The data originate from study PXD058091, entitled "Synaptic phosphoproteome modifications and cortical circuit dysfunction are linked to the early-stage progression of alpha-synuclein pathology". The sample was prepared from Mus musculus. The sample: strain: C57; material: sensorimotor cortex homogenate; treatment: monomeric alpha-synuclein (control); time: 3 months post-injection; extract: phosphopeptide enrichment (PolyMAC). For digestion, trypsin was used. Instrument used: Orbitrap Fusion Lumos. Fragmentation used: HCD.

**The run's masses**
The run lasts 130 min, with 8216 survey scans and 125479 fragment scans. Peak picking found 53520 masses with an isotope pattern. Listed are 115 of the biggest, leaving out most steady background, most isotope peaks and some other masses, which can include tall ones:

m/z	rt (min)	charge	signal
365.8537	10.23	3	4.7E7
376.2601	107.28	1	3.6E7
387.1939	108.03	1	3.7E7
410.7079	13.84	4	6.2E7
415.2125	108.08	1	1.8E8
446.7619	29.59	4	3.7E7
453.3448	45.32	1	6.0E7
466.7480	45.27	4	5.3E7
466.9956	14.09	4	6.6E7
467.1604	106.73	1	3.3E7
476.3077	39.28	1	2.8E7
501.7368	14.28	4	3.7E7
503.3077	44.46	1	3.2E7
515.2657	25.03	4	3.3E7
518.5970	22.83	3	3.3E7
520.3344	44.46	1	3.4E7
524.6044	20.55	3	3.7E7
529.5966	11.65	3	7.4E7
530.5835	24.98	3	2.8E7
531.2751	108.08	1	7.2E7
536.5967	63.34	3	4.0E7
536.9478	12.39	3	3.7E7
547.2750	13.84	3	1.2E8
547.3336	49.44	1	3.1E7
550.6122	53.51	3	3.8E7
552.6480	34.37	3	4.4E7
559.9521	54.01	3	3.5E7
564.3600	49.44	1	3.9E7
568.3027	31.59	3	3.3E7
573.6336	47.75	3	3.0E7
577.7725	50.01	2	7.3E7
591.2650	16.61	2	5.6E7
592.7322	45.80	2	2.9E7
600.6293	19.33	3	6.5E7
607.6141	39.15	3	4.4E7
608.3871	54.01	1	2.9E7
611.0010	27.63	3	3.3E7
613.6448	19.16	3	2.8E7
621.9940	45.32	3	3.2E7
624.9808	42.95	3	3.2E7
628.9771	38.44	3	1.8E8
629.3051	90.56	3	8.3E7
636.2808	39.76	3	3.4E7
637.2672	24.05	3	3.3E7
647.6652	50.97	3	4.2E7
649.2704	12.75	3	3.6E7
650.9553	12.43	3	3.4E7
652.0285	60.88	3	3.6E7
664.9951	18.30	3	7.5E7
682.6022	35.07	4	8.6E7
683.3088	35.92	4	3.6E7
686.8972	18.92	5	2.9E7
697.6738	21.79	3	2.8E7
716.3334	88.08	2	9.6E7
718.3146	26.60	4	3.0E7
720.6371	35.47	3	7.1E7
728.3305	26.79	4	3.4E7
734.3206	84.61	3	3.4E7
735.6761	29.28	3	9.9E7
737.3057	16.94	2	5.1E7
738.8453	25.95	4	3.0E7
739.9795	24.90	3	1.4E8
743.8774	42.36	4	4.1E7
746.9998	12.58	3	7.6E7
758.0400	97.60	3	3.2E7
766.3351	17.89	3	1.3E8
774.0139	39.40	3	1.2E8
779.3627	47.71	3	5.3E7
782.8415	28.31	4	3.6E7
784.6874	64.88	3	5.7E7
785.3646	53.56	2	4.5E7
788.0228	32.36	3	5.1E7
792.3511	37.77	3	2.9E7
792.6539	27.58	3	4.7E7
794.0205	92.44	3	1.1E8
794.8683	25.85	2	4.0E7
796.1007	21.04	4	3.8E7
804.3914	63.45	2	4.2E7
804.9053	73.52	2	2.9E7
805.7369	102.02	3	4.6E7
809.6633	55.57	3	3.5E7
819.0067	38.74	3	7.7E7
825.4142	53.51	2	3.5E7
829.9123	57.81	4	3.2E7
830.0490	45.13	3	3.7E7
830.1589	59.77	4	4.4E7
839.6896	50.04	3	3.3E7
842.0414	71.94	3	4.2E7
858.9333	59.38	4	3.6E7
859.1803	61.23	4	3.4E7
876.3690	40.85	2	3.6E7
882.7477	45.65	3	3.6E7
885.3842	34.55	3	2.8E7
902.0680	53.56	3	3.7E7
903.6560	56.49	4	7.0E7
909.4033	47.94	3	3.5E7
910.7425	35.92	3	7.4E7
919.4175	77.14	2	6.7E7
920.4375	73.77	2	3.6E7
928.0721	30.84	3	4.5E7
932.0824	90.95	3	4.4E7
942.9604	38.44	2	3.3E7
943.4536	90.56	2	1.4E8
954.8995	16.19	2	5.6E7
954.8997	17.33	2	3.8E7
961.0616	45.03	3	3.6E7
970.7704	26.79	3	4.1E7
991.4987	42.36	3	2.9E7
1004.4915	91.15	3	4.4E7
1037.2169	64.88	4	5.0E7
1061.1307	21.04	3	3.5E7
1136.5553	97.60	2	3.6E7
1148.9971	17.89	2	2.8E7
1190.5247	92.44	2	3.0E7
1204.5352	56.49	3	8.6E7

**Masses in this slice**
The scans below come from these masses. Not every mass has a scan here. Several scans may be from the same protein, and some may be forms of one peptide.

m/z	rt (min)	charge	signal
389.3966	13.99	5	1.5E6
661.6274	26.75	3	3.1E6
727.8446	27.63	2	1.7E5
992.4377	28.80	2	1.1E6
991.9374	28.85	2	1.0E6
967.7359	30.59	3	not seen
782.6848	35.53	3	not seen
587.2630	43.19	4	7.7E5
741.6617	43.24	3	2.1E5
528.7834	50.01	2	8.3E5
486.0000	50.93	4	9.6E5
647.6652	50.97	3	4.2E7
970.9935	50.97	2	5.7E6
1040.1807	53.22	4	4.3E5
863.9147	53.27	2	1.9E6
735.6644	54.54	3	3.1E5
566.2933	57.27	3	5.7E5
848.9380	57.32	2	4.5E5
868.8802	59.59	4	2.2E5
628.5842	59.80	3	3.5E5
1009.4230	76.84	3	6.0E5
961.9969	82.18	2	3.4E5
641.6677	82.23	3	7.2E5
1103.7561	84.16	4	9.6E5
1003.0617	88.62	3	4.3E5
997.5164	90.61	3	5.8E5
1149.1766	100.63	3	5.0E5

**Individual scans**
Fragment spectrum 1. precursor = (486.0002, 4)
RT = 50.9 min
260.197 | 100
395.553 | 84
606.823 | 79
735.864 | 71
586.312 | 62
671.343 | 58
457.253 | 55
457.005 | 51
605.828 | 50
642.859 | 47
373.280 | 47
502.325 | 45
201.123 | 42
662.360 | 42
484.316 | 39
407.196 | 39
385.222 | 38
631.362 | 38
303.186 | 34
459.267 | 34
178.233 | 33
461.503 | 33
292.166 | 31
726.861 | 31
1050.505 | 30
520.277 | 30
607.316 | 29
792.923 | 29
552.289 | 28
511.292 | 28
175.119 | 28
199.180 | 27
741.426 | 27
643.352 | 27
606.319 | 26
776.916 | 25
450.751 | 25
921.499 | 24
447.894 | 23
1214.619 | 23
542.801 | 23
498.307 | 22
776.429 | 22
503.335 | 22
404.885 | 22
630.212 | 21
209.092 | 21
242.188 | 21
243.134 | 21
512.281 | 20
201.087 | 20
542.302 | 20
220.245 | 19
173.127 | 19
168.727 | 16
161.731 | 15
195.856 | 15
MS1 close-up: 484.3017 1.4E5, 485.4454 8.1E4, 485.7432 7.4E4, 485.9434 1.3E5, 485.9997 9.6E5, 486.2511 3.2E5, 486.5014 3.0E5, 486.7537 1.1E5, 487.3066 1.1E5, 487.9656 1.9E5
Ranked matches:
* YKDIIRQPS[Phospho]EEEIIK (prob. 0.99)
Source protein: Astrocytic phosphoprotein PEA-15 (Pea15, Q62048)
What each peak is: y2-H2O = 242.188, int(EI) = 243.134, y2 = 260.197, b2 = 292.166, y3 = 373.280, b3 = 407.196, b7-NH3^2+ = 450.751, b7^2+ = 459.267, p-H3PO4^4+ = 461.503, y4-H2O = 484.316, int(DIIR) = 498.307, y4 = 502.325, b4 = 520.277, b9-H3PO4^2+ = 542.302, b9-H3PO4^2+ M+1 = 542.801, y10-H3PO4^2+ = 605.828, b10-H3PO4^2+ = 606.823, y5 = 631.362, y11-H3PO4^2+ = 662.360, b11-H3PO4^2+ = 671.343, b12-H3PO4^2+ = 735.864, y13-H3PO4^2+ = 776.429

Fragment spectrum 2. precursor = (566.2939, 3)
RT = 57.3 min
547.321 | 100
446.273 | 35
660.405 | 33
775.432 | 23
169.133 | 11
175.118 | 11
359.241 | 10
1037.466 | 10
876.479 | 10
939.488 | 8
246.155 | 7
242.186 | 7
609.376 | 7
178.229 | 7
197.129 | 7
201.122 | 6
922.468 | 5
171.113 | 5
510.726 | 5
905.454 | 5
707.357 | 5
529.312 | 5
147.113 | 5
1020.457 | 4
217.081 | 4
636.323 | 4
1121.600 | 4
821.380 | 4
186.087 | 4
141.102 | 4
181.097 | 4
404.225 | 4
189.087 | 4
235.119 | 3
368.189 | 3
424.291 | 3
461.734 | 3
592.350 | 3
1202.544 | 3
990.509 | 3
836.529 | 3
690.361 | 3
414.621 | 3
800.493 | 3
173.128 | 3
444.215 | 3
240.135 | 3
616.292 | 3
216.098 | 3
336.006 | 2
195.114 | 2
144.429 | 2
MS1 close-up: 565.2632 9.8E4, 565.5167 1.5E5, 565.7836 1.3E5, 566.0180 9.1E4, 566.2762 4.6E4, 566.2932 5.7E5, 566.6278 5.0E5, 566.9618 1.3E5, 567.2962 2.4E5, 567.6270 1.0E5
Ranked matches:
* LKS[Phospho]LNANTDITSLAR (prob. 0.99)
Source protein: Kinesin-associated protein 3 (Kifap3, P70188)
What each peak is: int(SL-CO) = 173.128, y1 = 175.118, int(NA) = 186.087, int(TS) = 189.087, int(SL) = 201.122, int(NT) = 216.098, int(TD) = 217.081, b2 = 242.186, y2 = 246.155, y3 = 359.241, b4-H3PO4 = 424.291, y4 = 446.273, b9-NH3^2+ = 510.726, y5-H2O = 529.312, y5 = 547.321, b6-H3PO4 = 609.376, y6 = 660.405, b6 = 707.357, y7 = 775.432, y8 = 876.479, b9-H3PO4 = 939.488, b9 = 1037.466

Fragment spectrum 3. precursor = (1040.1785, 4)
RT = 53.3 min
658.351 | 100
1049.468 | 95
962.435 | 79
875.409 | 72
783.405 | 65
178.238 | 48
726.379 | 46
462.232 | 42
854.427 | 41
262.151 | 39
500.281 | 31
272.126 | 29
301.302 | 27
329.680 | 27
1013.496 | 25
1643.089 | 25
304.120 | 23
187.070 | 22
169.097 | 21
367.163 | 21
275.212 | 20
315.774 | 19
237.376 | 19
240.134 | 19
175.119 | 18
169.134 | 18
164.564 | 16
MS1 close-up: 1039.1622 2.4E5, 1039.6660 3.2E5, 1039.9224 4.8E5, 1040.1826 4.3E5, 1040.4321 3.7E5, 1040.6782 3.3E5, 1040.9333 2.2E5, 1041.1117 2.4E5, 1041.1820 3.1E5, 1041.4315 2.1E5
Ranked matches: unassigned

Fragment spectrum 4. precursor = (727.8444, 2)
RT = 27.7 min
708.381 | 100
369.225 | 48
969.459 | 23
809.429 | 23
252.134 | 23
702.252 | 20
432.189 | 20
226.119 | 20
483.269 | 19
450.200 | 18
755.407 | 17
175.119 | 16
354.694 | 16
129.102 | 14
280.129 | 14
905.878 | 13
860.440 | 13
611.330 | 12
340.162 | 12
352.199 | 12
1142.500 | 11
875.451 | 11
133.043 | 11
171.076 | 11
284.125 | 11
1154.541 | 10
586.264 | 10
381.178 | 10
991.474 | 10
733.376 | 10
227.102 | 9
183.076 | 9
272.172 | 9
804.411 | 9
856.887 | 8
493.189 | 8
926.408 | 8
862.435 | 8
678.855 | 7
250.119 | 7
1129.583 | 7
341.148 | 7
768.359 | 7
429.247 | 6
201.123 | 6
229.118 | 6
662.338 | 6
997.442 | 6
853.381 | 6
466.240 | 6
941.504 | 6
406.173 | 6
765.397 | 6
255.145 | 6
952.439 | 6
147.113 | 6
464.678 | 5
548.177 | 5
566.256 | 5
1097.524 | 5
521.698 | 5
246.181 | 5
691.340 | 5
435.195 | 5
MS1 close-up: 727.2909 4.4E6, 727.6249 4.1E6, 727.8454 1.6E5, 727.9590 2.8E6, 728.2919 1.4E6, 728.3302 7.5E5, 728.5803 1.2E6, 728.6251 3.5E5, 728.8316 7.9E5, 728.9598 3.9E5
Ranked matches: no reliable match

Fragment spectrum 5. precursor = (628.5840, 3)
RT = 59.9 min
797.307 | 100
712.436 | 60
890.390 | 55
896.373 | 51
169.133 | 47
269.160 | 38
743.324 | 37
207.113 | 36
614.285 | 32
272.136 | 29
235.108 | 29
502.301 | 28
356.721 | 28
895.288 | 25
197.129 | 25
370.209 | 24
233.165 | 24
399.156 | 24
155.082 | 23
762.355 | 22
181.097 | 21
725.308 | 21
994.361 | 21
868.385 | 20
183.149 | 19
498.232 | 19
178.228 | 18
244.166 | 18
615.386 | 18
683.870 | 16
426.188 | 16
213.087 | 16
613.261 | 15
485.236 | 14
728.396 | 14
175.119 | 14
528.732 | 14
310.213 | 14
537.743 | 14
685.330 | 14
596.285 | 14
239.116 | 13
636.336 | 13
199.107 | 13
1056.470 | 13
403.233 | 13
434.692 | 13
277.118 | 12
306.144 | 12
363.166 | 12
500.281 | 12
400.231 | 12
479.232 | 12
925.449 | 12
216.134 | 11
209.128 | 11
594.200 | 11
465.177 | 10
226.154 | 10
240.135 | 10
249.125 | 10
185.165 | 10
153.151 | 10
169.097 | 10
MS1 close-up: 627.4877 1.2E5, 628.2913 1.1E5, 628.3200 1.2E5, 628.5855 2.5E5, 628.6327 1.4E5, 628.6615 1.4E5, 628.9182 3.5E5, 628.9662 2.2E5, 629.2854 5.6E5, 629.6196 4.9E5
Ranked matches:
* RDPEDS[Phospho]DVFEEDTHL (prob. 0.99)
Source protein: Podocalyxin-like protein 2 (Podxl2, Q8CAE9)
What each peak is: y2 = 269.160, b2 = 272.136, y6-H2O^2+ = 363.166, y3 = 370.209, b7-H3PO4^2+ = 399.156, y4 = 485.236, b4 = 498.232, b5 = 613.261, y5 = 614.285, y6-H2O = 725.308, y6 = 743.324, b7-H3PO4 = 797.307, y7 = 890.390, b7 = 895.288, b8-H3PO4 = 896.373, b8 = 994.361

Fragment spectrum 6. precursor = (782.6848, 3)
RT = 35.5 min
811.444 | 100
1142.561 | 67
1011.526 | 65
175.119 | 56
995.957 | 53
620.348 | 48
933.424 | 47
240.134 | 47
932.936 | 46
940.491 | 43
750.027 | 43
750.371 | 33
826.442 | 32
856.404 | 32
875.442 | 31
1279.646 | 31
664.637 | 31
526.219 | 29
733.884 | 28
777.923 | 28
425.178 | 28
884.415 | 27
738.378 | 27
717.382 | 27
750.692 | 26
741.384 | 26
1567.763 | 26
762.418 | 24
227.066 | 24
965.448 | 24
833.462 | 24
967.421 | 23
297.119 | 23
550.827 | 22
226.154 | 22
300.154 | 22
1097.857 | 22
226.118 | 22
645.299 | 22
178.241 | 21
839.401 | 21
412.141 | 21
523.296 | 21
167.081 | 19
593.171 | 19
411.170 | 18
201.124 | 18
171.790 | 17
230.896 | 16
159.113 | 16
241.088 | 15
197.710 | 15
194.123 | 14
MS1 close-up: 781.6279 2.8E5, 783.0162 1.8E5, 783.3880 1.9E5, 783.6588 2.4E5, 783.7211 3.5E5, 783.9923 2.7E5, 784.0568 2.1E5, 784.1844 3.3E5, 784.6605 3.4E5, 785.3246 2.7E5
Ranked matches:
* ASVGS[Phospho]PGGSSEAHMAEPTLSTHR (prob. 0.85)
* other (prob. 0.15)
Source protein: Signal-induced proliferation-associated 1-like protein 3 (Sipa1l3, G3X9J0)
What each peak is: y1 = 175.119, b3-H2O = 240.134, int(SEAH) = 425.178, p-H3PO4^3+ = 750.027, y7 = 811.444, y17^2+ = 884.415, y18^2+ = 932.936, y8 = 940.491, b20^2+ = 967.421, y20-H3PO4^2+ = 995.957, y9 = 1011.526, y10 = 1142.561, y11 = 1279.646

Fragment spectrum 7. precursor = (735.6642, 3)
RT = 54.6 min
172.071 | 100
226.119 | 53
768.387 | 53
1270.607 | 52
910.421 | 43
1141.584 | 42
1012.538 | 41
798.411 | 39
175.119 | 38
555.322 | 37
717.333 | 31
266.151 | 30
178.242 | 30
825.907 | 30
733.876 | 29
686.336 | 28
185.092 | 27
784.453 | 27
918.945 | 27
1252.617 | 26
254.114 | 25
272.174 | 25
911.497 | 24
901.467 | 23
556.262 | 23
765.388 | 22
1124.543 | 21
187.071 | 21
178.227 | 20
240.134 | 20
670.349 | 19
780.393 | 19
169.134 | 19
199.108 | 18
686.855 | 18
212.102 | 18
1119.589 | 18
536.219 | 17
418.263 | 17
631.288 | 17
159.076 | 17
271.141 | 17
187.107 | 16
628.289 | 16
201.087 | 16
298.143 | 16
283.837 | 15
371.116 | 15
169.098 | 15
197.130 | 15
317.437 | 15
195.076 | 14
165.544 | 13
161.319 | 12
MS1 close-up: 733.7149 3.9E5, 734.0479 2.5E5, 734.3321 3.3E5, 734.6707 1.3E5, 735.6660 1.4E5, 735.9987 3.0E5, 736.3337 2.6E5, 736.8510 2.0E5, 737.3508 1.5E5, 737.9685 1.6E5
Ranked matches:
* GNVDADS[Phospho]PVEETIQDHSALK (prob. 0.99)
Source protein: DmX-like protein 2 (Dmxl2, Q8BPN8)
What each peak is: int(SA) = 159.076, int(PV-CO) = 169.134, b2 = 172.071, int(DA) = 187.071, int(PV) = 197.130, b3-NH3 = 254.114, b3 = 271.141, y4 = 418.263, y5 = 555.322, int(PVEET) = 556.262, y6 = 670.349, y13^2+ = 733.876, y14-H3PO4^2+ = 768.387, y7-H2O = 780.393, y7 = 798.411, y15-H3PO4^2+ = 825.907, y16^2+ = 910.421, y8 = 911.497, y17-H3PO4^2+ = 918.945, y9 = 1012.538, y10-NH3 = 1124.543, y10 = 1141.584, y11-H2O = 1252.617, y11 = 1270.607

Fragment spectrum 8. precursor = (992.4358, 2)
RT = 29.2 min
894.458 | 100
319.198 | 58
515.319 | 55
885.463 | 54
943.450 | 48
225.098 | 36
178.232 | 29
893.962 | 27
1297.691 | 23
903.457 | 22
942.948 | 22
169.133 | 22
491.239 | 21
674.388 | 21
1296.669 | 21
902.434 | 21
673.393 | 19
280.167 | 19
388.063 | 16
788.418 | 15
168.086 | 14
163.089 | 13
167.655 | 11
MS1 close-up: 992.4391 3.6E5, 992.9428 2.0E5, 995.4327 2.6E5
Ranked matches:
* KS[Phospho]HSS[Phospho]PSLNPDASPVTAK isolated at M+1 (prob. 0.35)
* KSHS[Phospho]S[Phospho]PSLNPDASPVTAK isolated at M+1 (prob. 0.35)
* KS[Phospho]HS[Phospho]SPSLNPDASPVTAK isolated at M+1 (prob. 0.10)
* KSHSS[Phospho]PS[Phospho]LNPDASPVTAK isolated at M+1 (prob. 0.05)
* other (prob. 0.15)
These differ only in where the modification sits.
Source protein: PH and SEC7 domain-containing protein 3 (Psd3, Q2PFD7)
What each peak is, taking the likeliest candidate: y3 = 319.198, y5 = 515.319, y7 = 673.393, y8 = 788.418, y9 = 885.463, p-H3PO4^2+ = 942.948, p-H3PO4^2+ M+1 = 943.450, y13 = 1296.669

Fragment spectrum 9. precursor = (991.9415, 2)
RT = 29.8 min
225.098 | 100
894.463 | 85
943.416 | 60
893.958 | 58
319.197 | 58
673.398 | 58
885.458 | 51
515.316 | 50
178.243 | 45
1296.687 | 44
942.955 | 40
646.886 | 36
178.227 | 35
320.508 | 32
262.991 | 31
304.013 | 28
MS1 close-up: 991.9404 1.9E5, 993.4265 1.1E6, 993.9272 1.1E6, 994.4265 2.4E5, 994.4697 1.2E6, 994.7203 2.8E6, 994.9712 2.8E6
Ranked matches:
* KS[Phospho]HSS[Phospho]PSLNPDASPVTAK (prob. 0.40)
* KSHS[Phospho]S[Phospho]PSLNPDASPVTAK (prob. 0.35)
* KS[Phospho]HS[Phospho]SPSLNPDASPVTAK (prob. 0.10)
* other (prob. 0.15)
These differ only in where the modification sits.
Source protein: PH and SEC7 domain-containing protein 3 (Psd3, Q2PFD7)
What each peak is, taking the likeliest candidate: y3 = 319.197, y5 = 515.316, y7 = 673.398, y9 = 885.458, p-H3PO4^2+ = 942.955, y13 = 1296.687

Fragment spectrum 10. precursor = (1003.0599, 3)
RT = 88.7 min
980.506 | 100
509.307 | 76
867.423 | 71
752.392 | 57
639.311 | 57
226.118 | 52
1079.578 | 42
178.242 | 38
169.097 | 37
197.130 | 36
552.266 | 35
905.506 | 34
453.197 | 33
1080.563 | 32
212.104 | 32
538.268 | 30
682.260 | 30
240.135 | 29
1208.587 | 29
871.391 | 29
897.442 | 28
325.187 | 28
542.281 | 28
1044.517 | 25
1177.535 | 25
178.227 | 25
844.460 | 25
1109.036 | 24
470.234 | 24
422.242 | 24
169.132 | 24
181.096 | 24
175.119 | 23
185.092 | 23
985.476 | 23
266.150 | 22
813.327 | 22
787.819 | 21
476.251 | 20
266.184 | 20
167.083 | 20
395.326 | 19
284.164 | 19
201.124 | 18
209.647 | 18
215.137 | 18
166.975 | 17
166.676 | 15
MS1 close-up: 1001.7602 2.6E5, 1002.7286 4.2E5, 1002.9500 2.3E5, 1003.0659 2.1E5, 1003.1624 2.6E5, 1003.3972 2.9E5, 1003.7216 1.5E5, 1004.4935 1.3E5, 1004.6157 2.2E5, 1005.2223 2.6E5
Ranked matches:
* NPPPQDYES[Phospho]DDES[Phospho]YEVLDLTEYAR isolated at M+2 (prob. 0.30)
* NPPPQDYESDDES[Phospho]Y[Phospho]EVLDLTEYAR isolated at M+2 (prob. 0.15)
* NPPPQDY[Phospho]ESDDES[Phospho]YEVLDLTEYAR isolated at M+2 (prob. 0.15)
* NPPPQDY[Phospho]ESDDESY[Phospho]EVLDLTEYAR isolated at M+2 (prob. 0.10)
* other (prob. 0.30)
These differ only in where the modification sits.
Source protein: FUN14 domain-containing protein 1 (Fundc1, Q9DB70), if the peptide is right
What each peak is, taking the likeliest candidate: y1 = 175.119, b2 = 212.104, y4 = 538.268, y5 = 639.311, y6 = 752.392, y7 = 867.423, y8 = 980.506, y9 = 1079.578

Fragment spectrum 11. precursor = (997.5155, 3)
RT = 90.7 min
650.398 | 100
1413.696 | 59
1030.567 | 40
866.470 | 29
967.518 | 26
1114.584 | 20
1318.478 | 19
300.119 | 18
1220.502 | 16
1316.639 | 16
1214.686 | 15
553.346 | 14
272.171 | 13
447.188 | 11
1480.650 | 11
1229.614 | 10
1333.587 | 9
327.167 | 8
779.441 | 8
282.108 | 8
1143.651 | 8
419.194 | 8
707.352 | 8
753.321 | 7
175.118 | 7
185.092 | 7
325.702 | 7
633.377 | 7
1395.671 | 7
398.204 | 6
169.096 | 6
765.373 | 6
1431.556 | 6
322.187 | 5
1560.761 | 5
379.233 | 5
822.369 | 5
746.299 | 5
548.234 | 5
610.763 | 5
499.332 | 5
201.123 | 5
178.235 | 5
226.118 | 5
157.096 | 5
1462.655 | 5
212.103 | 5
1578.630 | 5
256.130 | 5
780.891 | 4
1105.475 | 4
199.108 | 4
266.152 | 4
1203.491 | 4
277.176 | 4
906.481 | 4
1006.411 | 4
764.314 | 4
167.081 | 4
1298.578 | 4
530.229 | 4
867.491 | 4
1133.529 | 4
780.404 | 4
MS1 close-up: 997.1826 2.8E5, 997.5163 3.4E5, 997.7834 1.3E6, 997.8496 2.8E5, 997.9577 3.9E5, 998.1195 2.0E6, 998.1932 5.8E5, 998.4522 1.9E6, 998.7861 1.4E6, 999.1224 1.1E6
Ranked matches:
* QTVNRGPGLGSTQGQT[Phospho]IALPAQGLIEFR isolated at M+1 (prob. 0.25)
* QTVNRGPGLGS[Phospho]TQGQTIALPAQGLIEFR isolated at M+1 (prob. 0.20)
* QTVNRGPGLGST[Phospho]QGQTIALPAQGLIEFR isolated at M+1 (prob. 0.10)
* other (prob. 0.45)
These differ only in where the modification sits.
Source protein: Transcriptional activator protein Pur-alpha (Pura, P42669), if the peptide is right
What each peak is, taking the likeliest candidate: y1 = 175.118, b2-H2O = 212.103, y3^2+ = 226.118, y2 = 322.187, b9-NH3 = 906.481, y9 = 1030.567, y10 = 1143.651, y11 = 1214.686

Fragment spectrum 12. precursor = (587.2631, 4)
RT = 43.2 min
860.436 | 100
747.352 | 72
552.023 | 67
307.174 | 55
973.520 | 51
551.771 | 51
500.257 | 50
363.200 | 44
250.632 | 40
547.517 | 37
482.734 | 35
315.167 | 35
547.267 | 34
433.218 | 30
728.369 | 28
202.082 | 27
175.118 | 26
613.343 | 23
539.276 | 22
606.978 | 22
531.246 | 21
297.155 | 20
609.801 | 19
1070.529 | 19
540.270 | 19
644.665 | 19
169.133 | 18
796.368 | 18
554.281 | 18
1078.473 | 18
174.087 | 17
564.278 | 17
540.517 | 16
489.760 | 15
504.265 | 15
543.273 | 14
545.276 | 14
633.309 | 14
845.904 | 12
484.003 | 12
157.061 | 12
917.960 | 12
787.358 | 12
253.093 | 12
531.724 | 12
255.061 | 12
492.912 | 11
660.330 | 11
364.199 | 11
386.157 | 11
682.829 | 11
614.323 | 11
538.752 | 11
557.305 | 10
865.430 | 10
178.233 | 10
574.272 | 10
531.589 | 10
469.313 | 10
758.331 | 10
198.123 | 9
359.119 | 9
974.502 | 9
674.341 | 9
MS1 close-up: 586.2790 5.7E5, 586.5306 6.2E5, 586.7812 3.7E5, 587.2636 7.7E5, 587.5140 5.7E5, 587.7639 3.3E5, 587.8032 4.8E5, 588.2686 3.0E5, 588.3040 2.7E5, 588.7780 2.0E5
Ranked matches:
* ASVGS[Phospho]PGGSSEAHMAEPTLSTHR (prob. 0.25)
* AS[Phospho]VGSPGGSSEAHMAEPTLSTHR (prob. 0.20)
* ASVGSPGGS[Phospho]SEAHMAEPTLSTHR (prob. 0.05)
* ASVGSPGGSS[Phospho]EAHMAEPTLSTHR (prob. 0.05)
* other (prob. 0.45)
These differ only in where the modification sits.
Source protein: Signal-induced proliferation-associated 1-like protein 3 (Sipa1l3, G3X9J0), if the peptide is right
What each peak is, taking the likeliest candidate: y1 = 175.118, y4^2+ = 250.632, b4-H2O = 297.155, y5^2+ = 307.174, b4 = 315.167, y4 = 500.257, y5 = 613.343
Probable second peptide in the scan: NSLLNEDLEK (2+), giving b2 = 202.082, y4 = 504.265, y5 = 633.309, y6 = 747.352, y7 = 860.436, y8 = 973.520

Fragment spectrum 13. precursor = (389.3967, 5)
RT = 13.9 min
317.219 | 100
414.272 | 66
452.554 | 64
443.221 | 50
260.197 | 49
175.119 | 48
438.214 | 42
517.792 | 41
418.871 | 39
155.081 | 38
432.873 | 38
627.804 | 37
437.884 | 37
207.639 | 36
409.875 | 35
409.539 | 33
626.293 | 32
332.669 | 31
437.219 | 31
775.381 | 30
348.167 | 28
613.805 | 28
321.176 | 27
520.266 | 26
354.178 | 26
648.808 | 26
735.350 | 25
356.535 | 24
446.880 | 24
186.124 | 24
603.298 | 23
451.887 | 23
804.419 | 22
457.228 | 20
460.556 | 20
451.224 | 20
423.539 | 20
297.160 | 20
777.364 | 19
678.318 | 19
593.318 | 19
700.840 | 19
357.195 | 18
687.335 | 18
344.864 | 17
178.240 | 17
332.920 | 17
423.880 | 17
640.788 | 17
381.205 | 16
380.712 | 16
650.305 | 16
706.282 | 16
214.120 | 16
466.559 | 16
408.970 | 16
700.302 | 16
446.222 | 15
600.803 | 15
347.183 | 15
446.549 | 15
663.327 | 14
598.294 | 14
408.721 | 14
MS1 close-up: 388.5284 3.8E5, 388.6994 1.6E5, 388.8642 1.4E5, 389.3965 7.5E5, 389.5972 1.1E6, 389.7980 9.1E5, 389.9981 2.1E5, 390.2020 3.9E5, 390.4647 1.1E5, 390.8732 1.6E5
Ranked matches:
* NVS[Phospho]ERKDHRPETPGIK (prob. 0.75)
* NVSERKDHRPET[Phospho]PGIK (prob. 0.10)
These differ only in where the modification sits.
Source protein: PH and SEC7 domain-containing protein 3 (Psd3, Q2PFD7)
What each peak is, taking the likeliest candidate: a2 = 186.124, y4^2+ = 207.639, b2 = 214.120, y2 = 260.197, y3 = 317.219, y4 = 414.272, y9^2+ = 517.792, int(HRPE) = 520.266, b10^2+ = 650.305

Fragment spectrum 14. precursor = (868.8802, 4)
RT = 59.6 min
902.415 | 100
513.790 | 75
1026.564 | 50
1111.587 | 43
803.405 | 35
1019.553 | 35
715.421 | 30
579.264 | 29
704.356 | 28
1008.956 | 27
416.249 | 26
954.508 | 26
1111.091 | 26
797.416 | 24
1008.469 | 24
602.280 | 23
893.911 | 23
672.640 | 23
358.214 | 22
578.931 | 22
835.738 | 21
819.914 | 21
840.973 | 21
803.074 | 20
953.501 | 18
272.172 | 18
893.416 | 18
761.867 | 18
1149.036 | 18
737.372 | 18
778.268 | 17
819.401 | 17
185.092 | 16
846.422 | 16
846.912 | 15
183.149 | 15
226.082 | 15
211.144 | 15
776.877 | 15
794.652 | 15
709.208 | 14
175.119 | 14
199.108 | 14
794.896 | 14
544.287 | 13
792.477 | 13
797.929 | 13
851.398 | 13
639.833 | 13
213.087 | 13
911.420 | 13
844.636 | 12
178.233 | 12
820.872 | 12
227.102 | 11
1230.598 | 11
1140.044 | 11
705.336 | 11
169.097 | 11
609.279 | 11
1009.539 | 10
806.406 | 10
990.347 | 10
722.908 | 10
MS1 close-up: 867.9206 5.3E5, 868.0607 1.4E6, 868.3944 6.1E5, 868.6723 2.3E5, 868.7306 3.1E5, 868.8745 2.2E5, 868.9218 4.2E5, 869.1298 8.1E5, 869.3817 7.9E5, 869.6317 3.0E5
Ranked matches:
* SSS[Phospho]PTSHWKPLAPDPS[Phospho]DDEHDPVDSISRPR (prob. 0.40)
* SS[Phospho]SPTSHWKPLAPDPS[Phospho]DDEHDPVDSISRPR (prob. 0.10)
* SSSPTS[Phospho]HWKPLAPDPS[Phospho]DDEHDPVDSISRPR (prob. 0.10)
* S[Phospho]SSPTSHWKPLAPDPS[Phospho]DDEHDPVDSISRPR (prob. 0.10)
* other (prob. 0.30)
These differ only in where the modification sits.
Source protein: Unconventional myosin-XVIIIa (Myo18a, Q9JMH9), if the peptide is right
What each peak is, taking the likeliest candidate: y1 = 175.119, y2 = 272.172, y6^2+ = 358.214, y9^2+ = 513.790, int(PTSHW) = 609.279, y11^2+ = 639.833, y12^2+ = 704.356, y6 = 715.421, int(PTSHWK) = 737.372, y13^2+ = 761.867, y16-H3PO4^2+ = 902.415, y18-H3PO4^2+ = 1008.469, y9-NH3 = 1009.539, y9 = 1026.564, y21-H3PO4^2+ = 1149.036

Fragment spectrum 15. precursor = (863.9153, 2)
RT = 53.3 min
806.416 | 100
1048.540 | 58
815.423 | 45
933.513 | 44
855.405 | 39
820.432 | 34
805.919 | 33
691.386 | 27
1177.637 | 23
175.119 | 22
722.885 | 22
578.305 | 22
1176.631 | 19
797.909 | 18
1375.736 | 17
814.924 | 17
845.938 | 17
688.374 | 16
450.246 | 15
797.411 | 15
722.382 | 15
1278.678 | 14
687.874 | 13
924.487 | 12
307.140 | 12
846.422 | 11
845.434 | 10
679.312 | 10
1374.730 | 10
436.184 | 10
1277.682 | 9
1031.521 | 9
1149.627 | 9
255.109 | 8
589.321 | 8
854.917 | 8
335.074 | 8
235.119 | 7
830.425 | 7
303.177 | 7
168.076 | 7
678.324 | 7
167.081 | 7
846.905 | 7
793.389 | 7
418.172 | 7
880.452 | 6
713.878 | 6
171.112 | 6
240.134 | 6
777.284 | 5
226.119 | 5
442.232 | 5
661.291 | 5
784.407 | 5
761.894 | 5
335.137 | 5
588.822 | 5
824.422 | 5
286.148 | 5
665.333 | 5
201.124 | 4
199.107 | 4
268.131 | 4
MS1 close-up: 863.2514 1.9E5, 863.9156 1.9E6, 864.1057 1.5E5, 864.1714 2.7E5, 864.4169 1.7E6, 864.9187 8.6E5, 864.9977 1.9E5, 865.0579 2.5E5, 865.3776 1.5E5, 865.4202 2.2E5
Ranked matches:
* QGS[Phospho]PTKDIEIQFQR (prob. 0.99)
Source protein: Rho guanine nucleotide exchange factor TIAM2 (Tiam2, Q6ZPF3)
What each peak is: b2-H2O = 168.076, int(PT-CO) = 171.112, y1 = 175.119, int(PT) = 199.107, b3-H3PO4 = 255.109, y2-NH3 = 286.148, y2 = 303.177, b3-H2O = 335.074, int(PTKD) = 442.232, y3 = 450.246, y4 = 578.305, y9^2+ = 588.822, y11^2+ = 687.874, y11^2+ M+1 = 688.374, y5 = 691.386, y12-H3PO4^2+ = 722.382, y12-H3PO4^2+ M+1 = 722.885, b7-NH3 = 777.284, p-H3PO4^2+ = 814.924, y6 = 820.432, p-NH3^2+ = 855.405, y7 = 933.513, y8-NH3 = 1031.521, y8 = 1048.540, y9 = 1176.631, y9 M+1 = 1177.637, y10 = 1277.682, y10 M+1 = 1278.678, y11 = 1374.730

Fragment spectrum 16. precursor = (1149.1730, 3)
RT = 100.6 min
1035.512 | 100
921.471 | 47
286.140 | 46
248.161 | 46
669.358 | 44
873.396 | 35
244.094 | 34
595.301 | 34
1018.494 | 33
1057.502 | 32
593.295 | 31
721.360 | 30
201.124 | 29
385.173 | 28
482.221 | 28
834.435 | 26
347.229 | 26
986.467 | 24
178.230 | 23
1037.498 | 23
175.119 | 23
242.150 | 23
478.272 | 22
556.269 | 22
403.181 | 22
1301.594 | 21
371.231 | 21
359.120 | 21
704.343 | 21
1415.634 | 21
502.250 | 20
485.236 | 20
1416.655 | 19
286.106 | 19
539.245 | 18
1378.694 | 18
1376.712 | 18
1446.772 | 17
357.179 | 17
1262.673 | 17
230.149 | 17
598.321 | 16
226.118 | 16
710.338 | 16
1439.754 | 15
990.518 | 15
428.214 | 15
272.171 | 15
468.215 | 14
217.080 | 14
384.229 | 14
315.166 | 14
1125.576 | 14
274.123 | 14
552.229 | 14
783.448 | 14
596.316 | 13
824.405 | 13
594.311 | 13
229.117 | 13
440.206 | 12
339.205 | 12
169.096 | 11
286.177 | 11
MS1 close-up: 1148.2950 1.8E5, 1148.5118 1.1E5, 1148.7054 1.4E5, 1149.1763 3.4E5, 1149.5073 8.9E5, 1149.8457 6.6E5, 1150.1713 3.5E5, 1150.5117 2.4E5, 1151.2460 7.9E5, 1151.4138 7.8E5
Ranked matches:
* IGDLQAAIEDEMES[Phospho]DENEDLINSLQDMVTK (prob. 0.90)
Source protein: Unconventional myosin-XVIIIa (Myo18a, Q9JMH9)
What each peak is: y2-H2O = 230.149, y2 = 248.161, b3 = 286.140, int(INS) = 315.166, y3 = 347.229, int(DLQ) = 357.179, int(DEN) = 359.120, int(DLQA) = 428.214, y4 = 478.272, y5 = 593.295, b6 = 598.321, b7 = 669.358, y6 = 721.360, y7 = 834.435, y8 = 921.471, y9-NH3 = 1018.494, y9 = 1035.512, y12 = 1376.712, b13 = 1415.634

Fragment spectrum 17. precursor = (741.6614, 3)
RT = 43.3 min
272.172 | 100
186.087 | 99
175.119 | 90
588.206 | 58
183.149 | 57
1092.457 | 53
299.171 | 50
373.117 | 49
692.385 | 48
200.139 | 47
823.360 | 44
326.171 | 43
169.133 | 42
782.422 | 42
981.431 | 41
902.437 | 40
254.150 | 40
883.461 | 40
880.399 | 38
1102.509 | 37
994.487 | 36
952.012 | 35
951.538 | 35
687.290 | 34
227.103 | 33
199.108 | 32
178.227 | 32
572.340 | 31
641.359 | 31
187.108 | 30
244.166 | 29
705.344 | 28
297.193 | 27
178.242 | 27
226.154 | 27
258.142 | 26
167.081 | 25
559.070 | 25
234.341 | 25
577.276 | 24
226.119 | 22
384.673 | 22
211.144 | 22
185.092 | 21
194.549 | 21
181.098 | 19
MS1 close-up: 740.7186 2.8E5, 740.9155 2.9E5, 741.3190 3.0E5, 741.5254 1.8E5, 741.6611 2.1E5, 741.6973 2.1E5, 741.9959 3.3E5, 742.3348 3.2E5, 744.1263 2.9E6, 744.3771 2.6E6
Ranked matches:
* ANIEPC[Carbamidomethyl]DSQVQTGPDSLS[Phospho]PK (prob. 0.75)
* ANIEPC[Carbamidomethyl]DSQVQTGPDS[Phospho]LSPK (prob. 0.15)
These differ only in where the modification sits.
Source protein: RIKEN cDNA 2900026A02 gene (2900026A02Rik, A0A1B0GR85)
What each peak is, taking the likeliest candidate: b2 = 186.087, y2-H2O = 226.154, y2 = 244.166, b3 = 299.171, int(PC[Carbamidomethyl]D) = 373.117, int(PC[Carbamidomethyl]DSQ) = 588.206, y7 = 823.360, y9-H3PO4 = 883.461, y9 = 981.431, y10-NH3 = 1092.457

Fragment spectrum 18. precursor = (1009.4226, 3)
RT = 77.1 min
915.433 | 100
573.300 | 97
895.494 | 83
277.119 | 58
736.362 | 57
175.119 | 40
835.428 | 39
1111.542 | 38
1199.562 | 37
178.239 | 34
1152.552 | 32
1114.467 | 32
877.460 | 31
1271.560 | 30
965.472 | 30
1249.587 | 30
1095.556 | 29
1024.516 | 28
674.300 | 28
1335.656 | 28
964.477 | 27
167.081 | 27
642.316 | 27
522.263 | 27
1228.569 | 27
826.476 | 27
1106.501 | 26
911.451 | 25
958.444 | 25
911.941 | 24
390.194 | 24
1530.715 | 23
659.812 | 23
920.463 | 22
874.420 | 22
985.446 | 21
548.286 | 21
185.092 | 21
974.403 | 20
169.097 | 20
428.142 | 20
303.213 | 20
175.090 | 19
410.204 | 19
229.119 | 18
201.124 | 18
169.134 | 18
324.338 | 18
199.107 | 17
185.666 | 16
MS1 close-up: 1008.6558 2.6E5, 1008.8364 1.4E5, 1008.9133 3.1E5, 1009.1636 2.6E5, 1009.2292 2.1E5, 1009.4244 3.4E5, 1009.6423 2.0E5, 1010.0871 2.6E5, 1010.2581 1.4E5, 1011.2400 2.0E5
Ranked matches:
* T[Phospho]AC[Carbamidomethyl]PTITNDPDC[Carbamidomethyl]QSLC[Carbamidomethyl]FEVYPETAR isolated at M+1 (prob. 0.35)
* TAC[Carbamidomethyl]PTITNDPDC[Carbamidomethyl]QS[Phospho]LC[Carbamidomethyl]FEVYPETAR isolated at M+1 (prob. 0.25)
* TAC[Carbamidomethyl]PT[Phospho]ITNDPDC[Carbamidomethyl]QSLC[Carbamidomethyl]FEVYPETAR isolated at M+1 (prob. 0.20)
* TAC[Carbamidomethyl]PTIT[Phospho]NDPDC[Carbamidomethyl]QSLC[Carbamidomethyl]FEVYPETAR isolated at M+1 (prob. 0.10)
These differ only in where the modification sits.
Source protein: Isoform 2 of Sodium/potassium/calcium exchanger 2 (Slc24a2, Q8BUN9-2) (or a close relative)
What each peak is, taking the likeliest candidate: y1 = 175.119, y5 = 573.300, y6 = 736.362, y7 = 835.428, y8 = 964.477, y8 M+1 = 965.472, y9 = 1111.542

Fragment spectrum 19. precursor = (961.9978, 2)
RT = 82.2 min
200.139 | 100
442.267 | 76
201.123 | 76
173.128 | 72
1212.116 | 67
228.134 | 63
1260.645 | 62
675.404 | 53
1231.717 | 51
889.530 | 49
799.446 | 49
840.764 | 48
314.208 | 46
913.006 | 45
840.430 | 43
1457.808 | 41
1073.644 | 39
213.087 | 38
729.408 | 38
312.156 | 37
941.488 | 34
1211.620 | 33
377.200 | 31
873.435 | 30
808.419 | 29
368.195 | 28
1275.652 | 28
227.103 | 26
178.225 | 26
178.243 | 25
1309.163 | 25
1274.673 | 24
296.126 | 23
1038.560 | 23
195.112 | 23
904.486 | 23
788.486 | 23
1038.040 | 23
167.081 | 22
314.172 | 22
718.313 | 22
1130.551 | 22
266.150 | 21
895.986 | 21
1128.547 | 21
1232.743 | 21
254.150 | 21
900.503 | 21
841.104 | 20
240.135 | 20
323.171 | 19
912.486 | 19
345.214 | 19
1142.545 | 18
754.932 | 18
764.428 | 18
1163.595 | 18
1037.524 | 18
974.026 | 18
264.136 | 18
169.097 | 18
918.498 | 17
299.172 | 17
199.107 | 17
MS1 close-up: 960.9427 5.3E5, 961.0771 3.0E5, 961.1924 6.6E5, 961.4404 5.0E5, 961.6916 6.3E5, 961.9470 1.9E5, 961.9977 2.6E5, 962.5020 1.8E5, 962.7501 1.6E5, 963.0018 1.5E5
Ranked matches:
* NLAS[Phospho]PEGTLATLGLKTEK (prob. 0.99)
Source protein: DmX-like protein 2 (Dmxl2, Q8BPN8)
What each peak is: a2 = 200.139, b2 = 228.134, b3 = 299.172, b4-H3PO4 = 368.195, y3 = 377.200, y6 = 675.404, y14^2+ = 729.408, y7 = 788.486, y16-H3PO4^2+ = 799.446, y8 = 889.530, p-H3PO4^2+ = 913.006, b11-H3PO4 = 1037.524, y10 = 1073.644, y12 = 1231.717, y14 = 1457.808

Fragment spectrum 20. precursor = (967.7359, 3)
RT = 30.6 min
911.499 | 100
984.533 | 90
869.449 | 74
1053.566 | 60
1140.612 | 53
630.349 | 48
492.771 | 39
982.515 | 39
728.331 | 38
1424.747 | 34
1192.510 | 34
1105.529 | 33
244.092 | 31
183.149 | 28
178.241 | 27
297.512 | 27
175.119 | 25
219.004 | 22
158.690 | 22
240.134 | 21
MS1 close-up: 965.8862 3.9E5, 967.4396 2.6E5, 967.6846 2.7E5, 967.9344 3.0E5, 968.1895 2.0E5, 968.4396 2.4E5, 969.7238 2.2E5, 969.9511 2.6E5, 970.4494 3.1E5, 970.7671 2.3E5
Ranked matches: unknown

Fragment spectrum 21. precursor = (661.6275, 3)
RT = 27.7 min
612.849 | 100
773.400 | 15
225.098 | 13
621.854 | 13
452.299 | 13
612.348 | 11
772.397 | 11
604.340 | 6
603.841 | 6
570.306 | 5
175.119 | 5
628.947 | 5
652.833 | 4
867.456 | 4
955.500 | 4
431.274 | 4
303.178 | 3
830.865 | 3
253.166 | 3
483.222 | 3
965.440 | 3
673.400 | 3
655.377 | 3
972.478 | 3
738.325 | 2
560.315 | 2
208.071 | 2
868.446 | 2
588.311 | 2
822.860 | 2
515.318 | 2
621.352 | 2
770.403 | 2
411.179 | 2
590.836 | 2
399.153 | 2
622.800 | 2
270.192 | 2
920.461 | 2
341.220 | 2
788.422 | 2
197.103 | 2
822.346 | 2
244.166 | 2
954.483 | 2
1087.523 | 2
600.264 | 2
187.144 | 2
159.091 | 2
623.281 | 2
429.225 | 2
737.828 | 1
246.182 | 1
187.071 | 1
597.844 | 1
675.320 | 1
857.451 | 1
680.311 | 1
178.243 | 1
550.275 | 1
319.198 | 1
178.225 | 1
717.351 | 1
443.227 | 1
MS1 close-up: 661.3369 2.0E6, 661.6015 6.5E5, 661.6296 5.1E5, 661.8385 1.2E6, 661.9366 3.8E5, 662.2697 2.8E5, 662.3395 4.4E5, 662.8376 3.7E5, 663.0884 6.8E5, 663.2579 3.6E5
Ranked matches:
* KSHSS[Phospho]PSLNPDAS[Phospho]PVTAK (prob. 0.40)
* KSHS[Phospho]SPSLNPDAS[Phospho]PVTAK (prob. 0.15)
* KS[Phospho]HSSPSLNPDAS[Phospho]PVTAK (prob. 0.15)
* KSHSSPS[Phospho]LNPDAS[Phospho]PVTAK (prob. 0.10)
These differ only in where the modification sits.
Source protein: PH and SEC7 domain-containing protein 3 (Psd3, Q2PFD7)
What each peak is, taking the likeliest candidate: y3 = 319.198, y9^2+ = 483.222, y5 = 515.318, y7-H3PO4 = 655.377, y13-NH3^2+ = 680.311, y8-H3PO4 = 770.403, y9-H3PO4 = 867.456, b9-H3PO4 = 920.461, y9 = 965.440

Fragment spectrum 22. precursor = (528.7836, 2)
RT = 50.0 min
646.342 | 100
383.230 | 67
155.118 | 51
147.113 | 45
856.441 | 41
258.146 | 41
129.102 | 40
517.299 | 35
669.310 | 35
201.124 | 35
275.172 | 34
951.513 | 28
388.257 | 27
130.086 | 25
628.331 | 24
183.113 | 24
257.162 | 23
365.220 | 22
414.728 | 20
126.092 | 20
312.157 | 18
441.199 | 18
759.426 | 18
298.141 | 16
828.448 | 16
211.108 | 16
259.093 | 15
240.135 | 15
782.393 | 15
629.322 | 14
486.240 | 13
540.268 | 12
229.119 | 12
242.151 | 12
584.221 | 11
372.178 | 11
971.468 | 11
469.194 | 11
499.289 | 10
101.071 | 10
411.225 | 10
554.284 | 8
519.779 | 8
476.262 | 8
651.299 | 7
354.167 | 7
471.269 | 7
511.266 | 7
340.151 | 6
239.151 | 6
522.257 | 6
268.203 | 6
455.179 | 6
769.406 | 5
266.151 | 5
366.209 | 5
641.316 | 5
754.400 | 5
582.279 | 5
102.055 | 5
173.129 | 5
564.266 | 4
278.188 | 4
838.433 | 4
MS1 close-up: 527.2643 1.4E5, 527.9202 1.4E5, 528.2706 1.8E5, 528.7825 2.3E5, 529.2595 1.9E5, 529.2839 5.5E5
Ranked matches:
* [Gln->pyro-Glu]-QSLIDELQK (prob. 0.99)
Source protein: Centrosomal protein of 290 kDa (Cep290, Q6A078)
What each peak is: imm(Q) = 101.071, imm(E) = 102.055, y1-H2O = 129.102, y1-NH3 = 130.086, y1 = 147.113, y2-H2O = 257.162, y2-NH3 = 258.146, y2 = 275.172, b3 = 312.157, y3 = 388.257, y4-H2O = 499.289, y4 = 517.299, p-H2O^2+ = 519.779, b5-H2O = 522.257, b5 = 540.268, a6 = 641.316, b6-H2O = 651.299, b6 = 669.310, a7 = 754.400, b7 = 782.393

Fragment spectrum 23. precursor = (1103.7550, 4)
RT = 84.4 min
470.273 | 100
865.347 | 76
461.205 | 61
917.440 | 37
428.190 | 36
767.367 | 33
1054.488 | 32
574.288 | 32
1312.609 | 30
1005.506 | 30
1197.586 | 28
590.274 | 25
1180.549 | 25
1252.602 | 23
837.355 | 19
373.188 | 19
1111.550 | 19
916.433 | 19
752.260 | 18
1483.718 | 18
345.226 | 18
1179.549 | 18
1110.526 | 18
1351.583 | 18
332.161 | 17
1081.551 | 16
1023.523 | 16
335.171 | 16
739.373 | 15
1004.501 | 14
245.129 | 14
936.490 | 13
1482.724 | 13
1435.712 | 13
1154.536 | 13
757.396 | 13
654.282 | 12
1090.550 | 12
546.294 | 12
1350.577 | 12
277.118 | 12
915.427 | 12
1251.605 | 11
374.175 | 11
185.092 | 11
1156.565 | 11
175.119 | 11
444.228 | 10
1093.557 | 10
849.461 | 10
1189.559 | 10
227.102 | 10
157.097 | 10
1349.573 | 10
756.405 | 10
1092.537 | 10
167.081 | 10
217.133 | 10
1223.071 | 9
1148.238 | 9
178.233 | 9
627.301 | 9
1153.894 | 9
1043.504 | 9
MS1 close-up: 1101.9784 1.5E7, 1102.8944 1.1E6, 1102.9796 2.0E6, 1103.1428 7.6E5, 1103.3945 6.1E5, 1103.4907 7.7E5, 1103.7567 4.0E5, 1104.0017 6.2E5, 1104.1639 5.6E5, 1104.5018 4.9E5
Ranked matches: no reliable match

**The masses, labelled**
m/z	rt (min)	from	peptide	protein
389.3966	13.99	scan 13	NVS[Phospho]ERKDHRPETPGIK (site uncertain)	Psd3
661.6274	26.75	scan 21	KSHSS[Phospho]PSLNPDAS[Phospho]PVTAK (site uncertain)	Psd3
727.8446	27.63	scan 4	not assigned	-
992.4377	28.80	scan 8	KS[Phospho]HSS[Phospho]PSLNPDASPVTAK isolated at M+1 (site uncertain)	Psd3
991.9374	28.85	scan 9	KS[Phospho]HSS[Phospho]PSLNPDASPVTAK (site uncertain)	Psd3
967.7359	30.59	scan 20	not assigned	-
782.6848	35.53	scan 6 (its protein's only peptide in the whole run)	ASVGS[Phospho]PGGSSEAHMAEPTLSTHR	Sipa1l3 (rests on one peptide)
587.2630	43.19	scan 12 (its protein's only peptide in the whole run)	ASVGS[Phospho]PGGSSEAHMAEPTLSTHR (only a guess)	Sipa1l3, if the peptide is right (rests on one peptide)
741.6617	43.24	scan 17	ANIEPC[Carbamidomethyl]DSQVQTGPDSLS[Phospho]PK (site uncertain)	RIKEN cDNA 2900026A02 gene (A0A1B0GR85)
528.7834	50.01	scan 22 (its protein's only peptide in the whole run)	[Gln->pyro-Glu]-QSLIDELQK	Cep290 (rests on one peptide)
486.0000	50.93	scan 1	YKDIIRQPS[Phospho]EEEIIK	Pea15
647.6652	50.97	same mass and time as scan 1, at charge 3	YKDIIRQPS[Phospho]EEEIIK	Pea15
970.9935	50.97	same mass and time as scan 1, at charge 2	YKDIIRQPS[Phospho]EEEIIK	Pea15
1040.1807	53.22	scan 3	not assigned	-
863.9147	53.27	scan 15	QGS[Phospho]PTKDIEIQFQR	Tiam2
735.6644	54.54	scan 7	GNVDADS[Phospho]PVEETIQDHSALK	Dmxl2
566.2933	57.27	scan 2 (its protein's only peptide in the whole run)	LKS[Phospho]LNANTDITSLAR	Kifap3 (rests on one peptide)
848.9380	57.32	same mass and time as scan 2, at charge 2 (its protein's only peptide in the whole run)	LKS[Phospho]LNANTDITSLAR	Kifap3 (rests on one peptide)
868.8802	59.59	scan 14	SSS[Phospho]PTSHWKPLAPDPS[Phospho]DDEHDPVDSISRPR (only a guess)	Myo18a, if the peptide is right
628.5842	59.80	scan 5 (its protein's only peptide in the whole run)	RDPEDS[Phospho]DVFEEDTHL	Podxl2 (rests on one peptide)
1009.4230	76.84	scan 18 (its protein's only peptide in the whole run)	T[Phospho]AC[Carbamidomethyl]PTITNDPDC[Carbamidomethyl]QSLC[Carbamidomethyl]FEVYPETAR isolated at M+1 (site uncertain)	Slc24a2 (or a close relative) (rests on one peptide)
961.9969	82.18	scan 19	NLAS[Phospho]PEGTLATLGLKTEK	Dmxl2
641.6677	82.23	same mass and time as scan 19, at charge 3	NLAS[Phospho]PEGTLATLGLKTEK	Dmxl2
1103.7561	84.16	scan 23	not assigned	-
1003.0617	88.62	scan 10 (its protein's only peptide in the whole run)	NPPPQDYES[Phospho]DDES[Phospho]YEVLDLTEYAR isolated at M+2 (only a guess)	Fundc1, if the peptide is right (rests on one peptide)
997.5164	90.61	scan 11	QTVNRGPGLGSTQGQT[Phospho]IALPAQGLIEFR isolated at M+1 (only a guess)	Pura, if the peptide is right
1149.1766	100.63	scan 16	IGDLQAAIEDEMES[Phospho]DENEDLINSLQDMVTK	Myo18a

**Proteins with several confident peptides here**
- Scans 7 and 19: 2 peptides of DmX-like protein 2 (Dmxl2, Q8BPN8). These scans cover residues 1282-1301 and 1853-1870 of its 3032 residues.
- Scans 8, 9, 13 and 21: 2 peptides of PH and SEC7 domain-containing protein 3 (Psd3, Q2PFD7). These scans cover residues 997-1014 and 1018-1033 of its 1037 residues.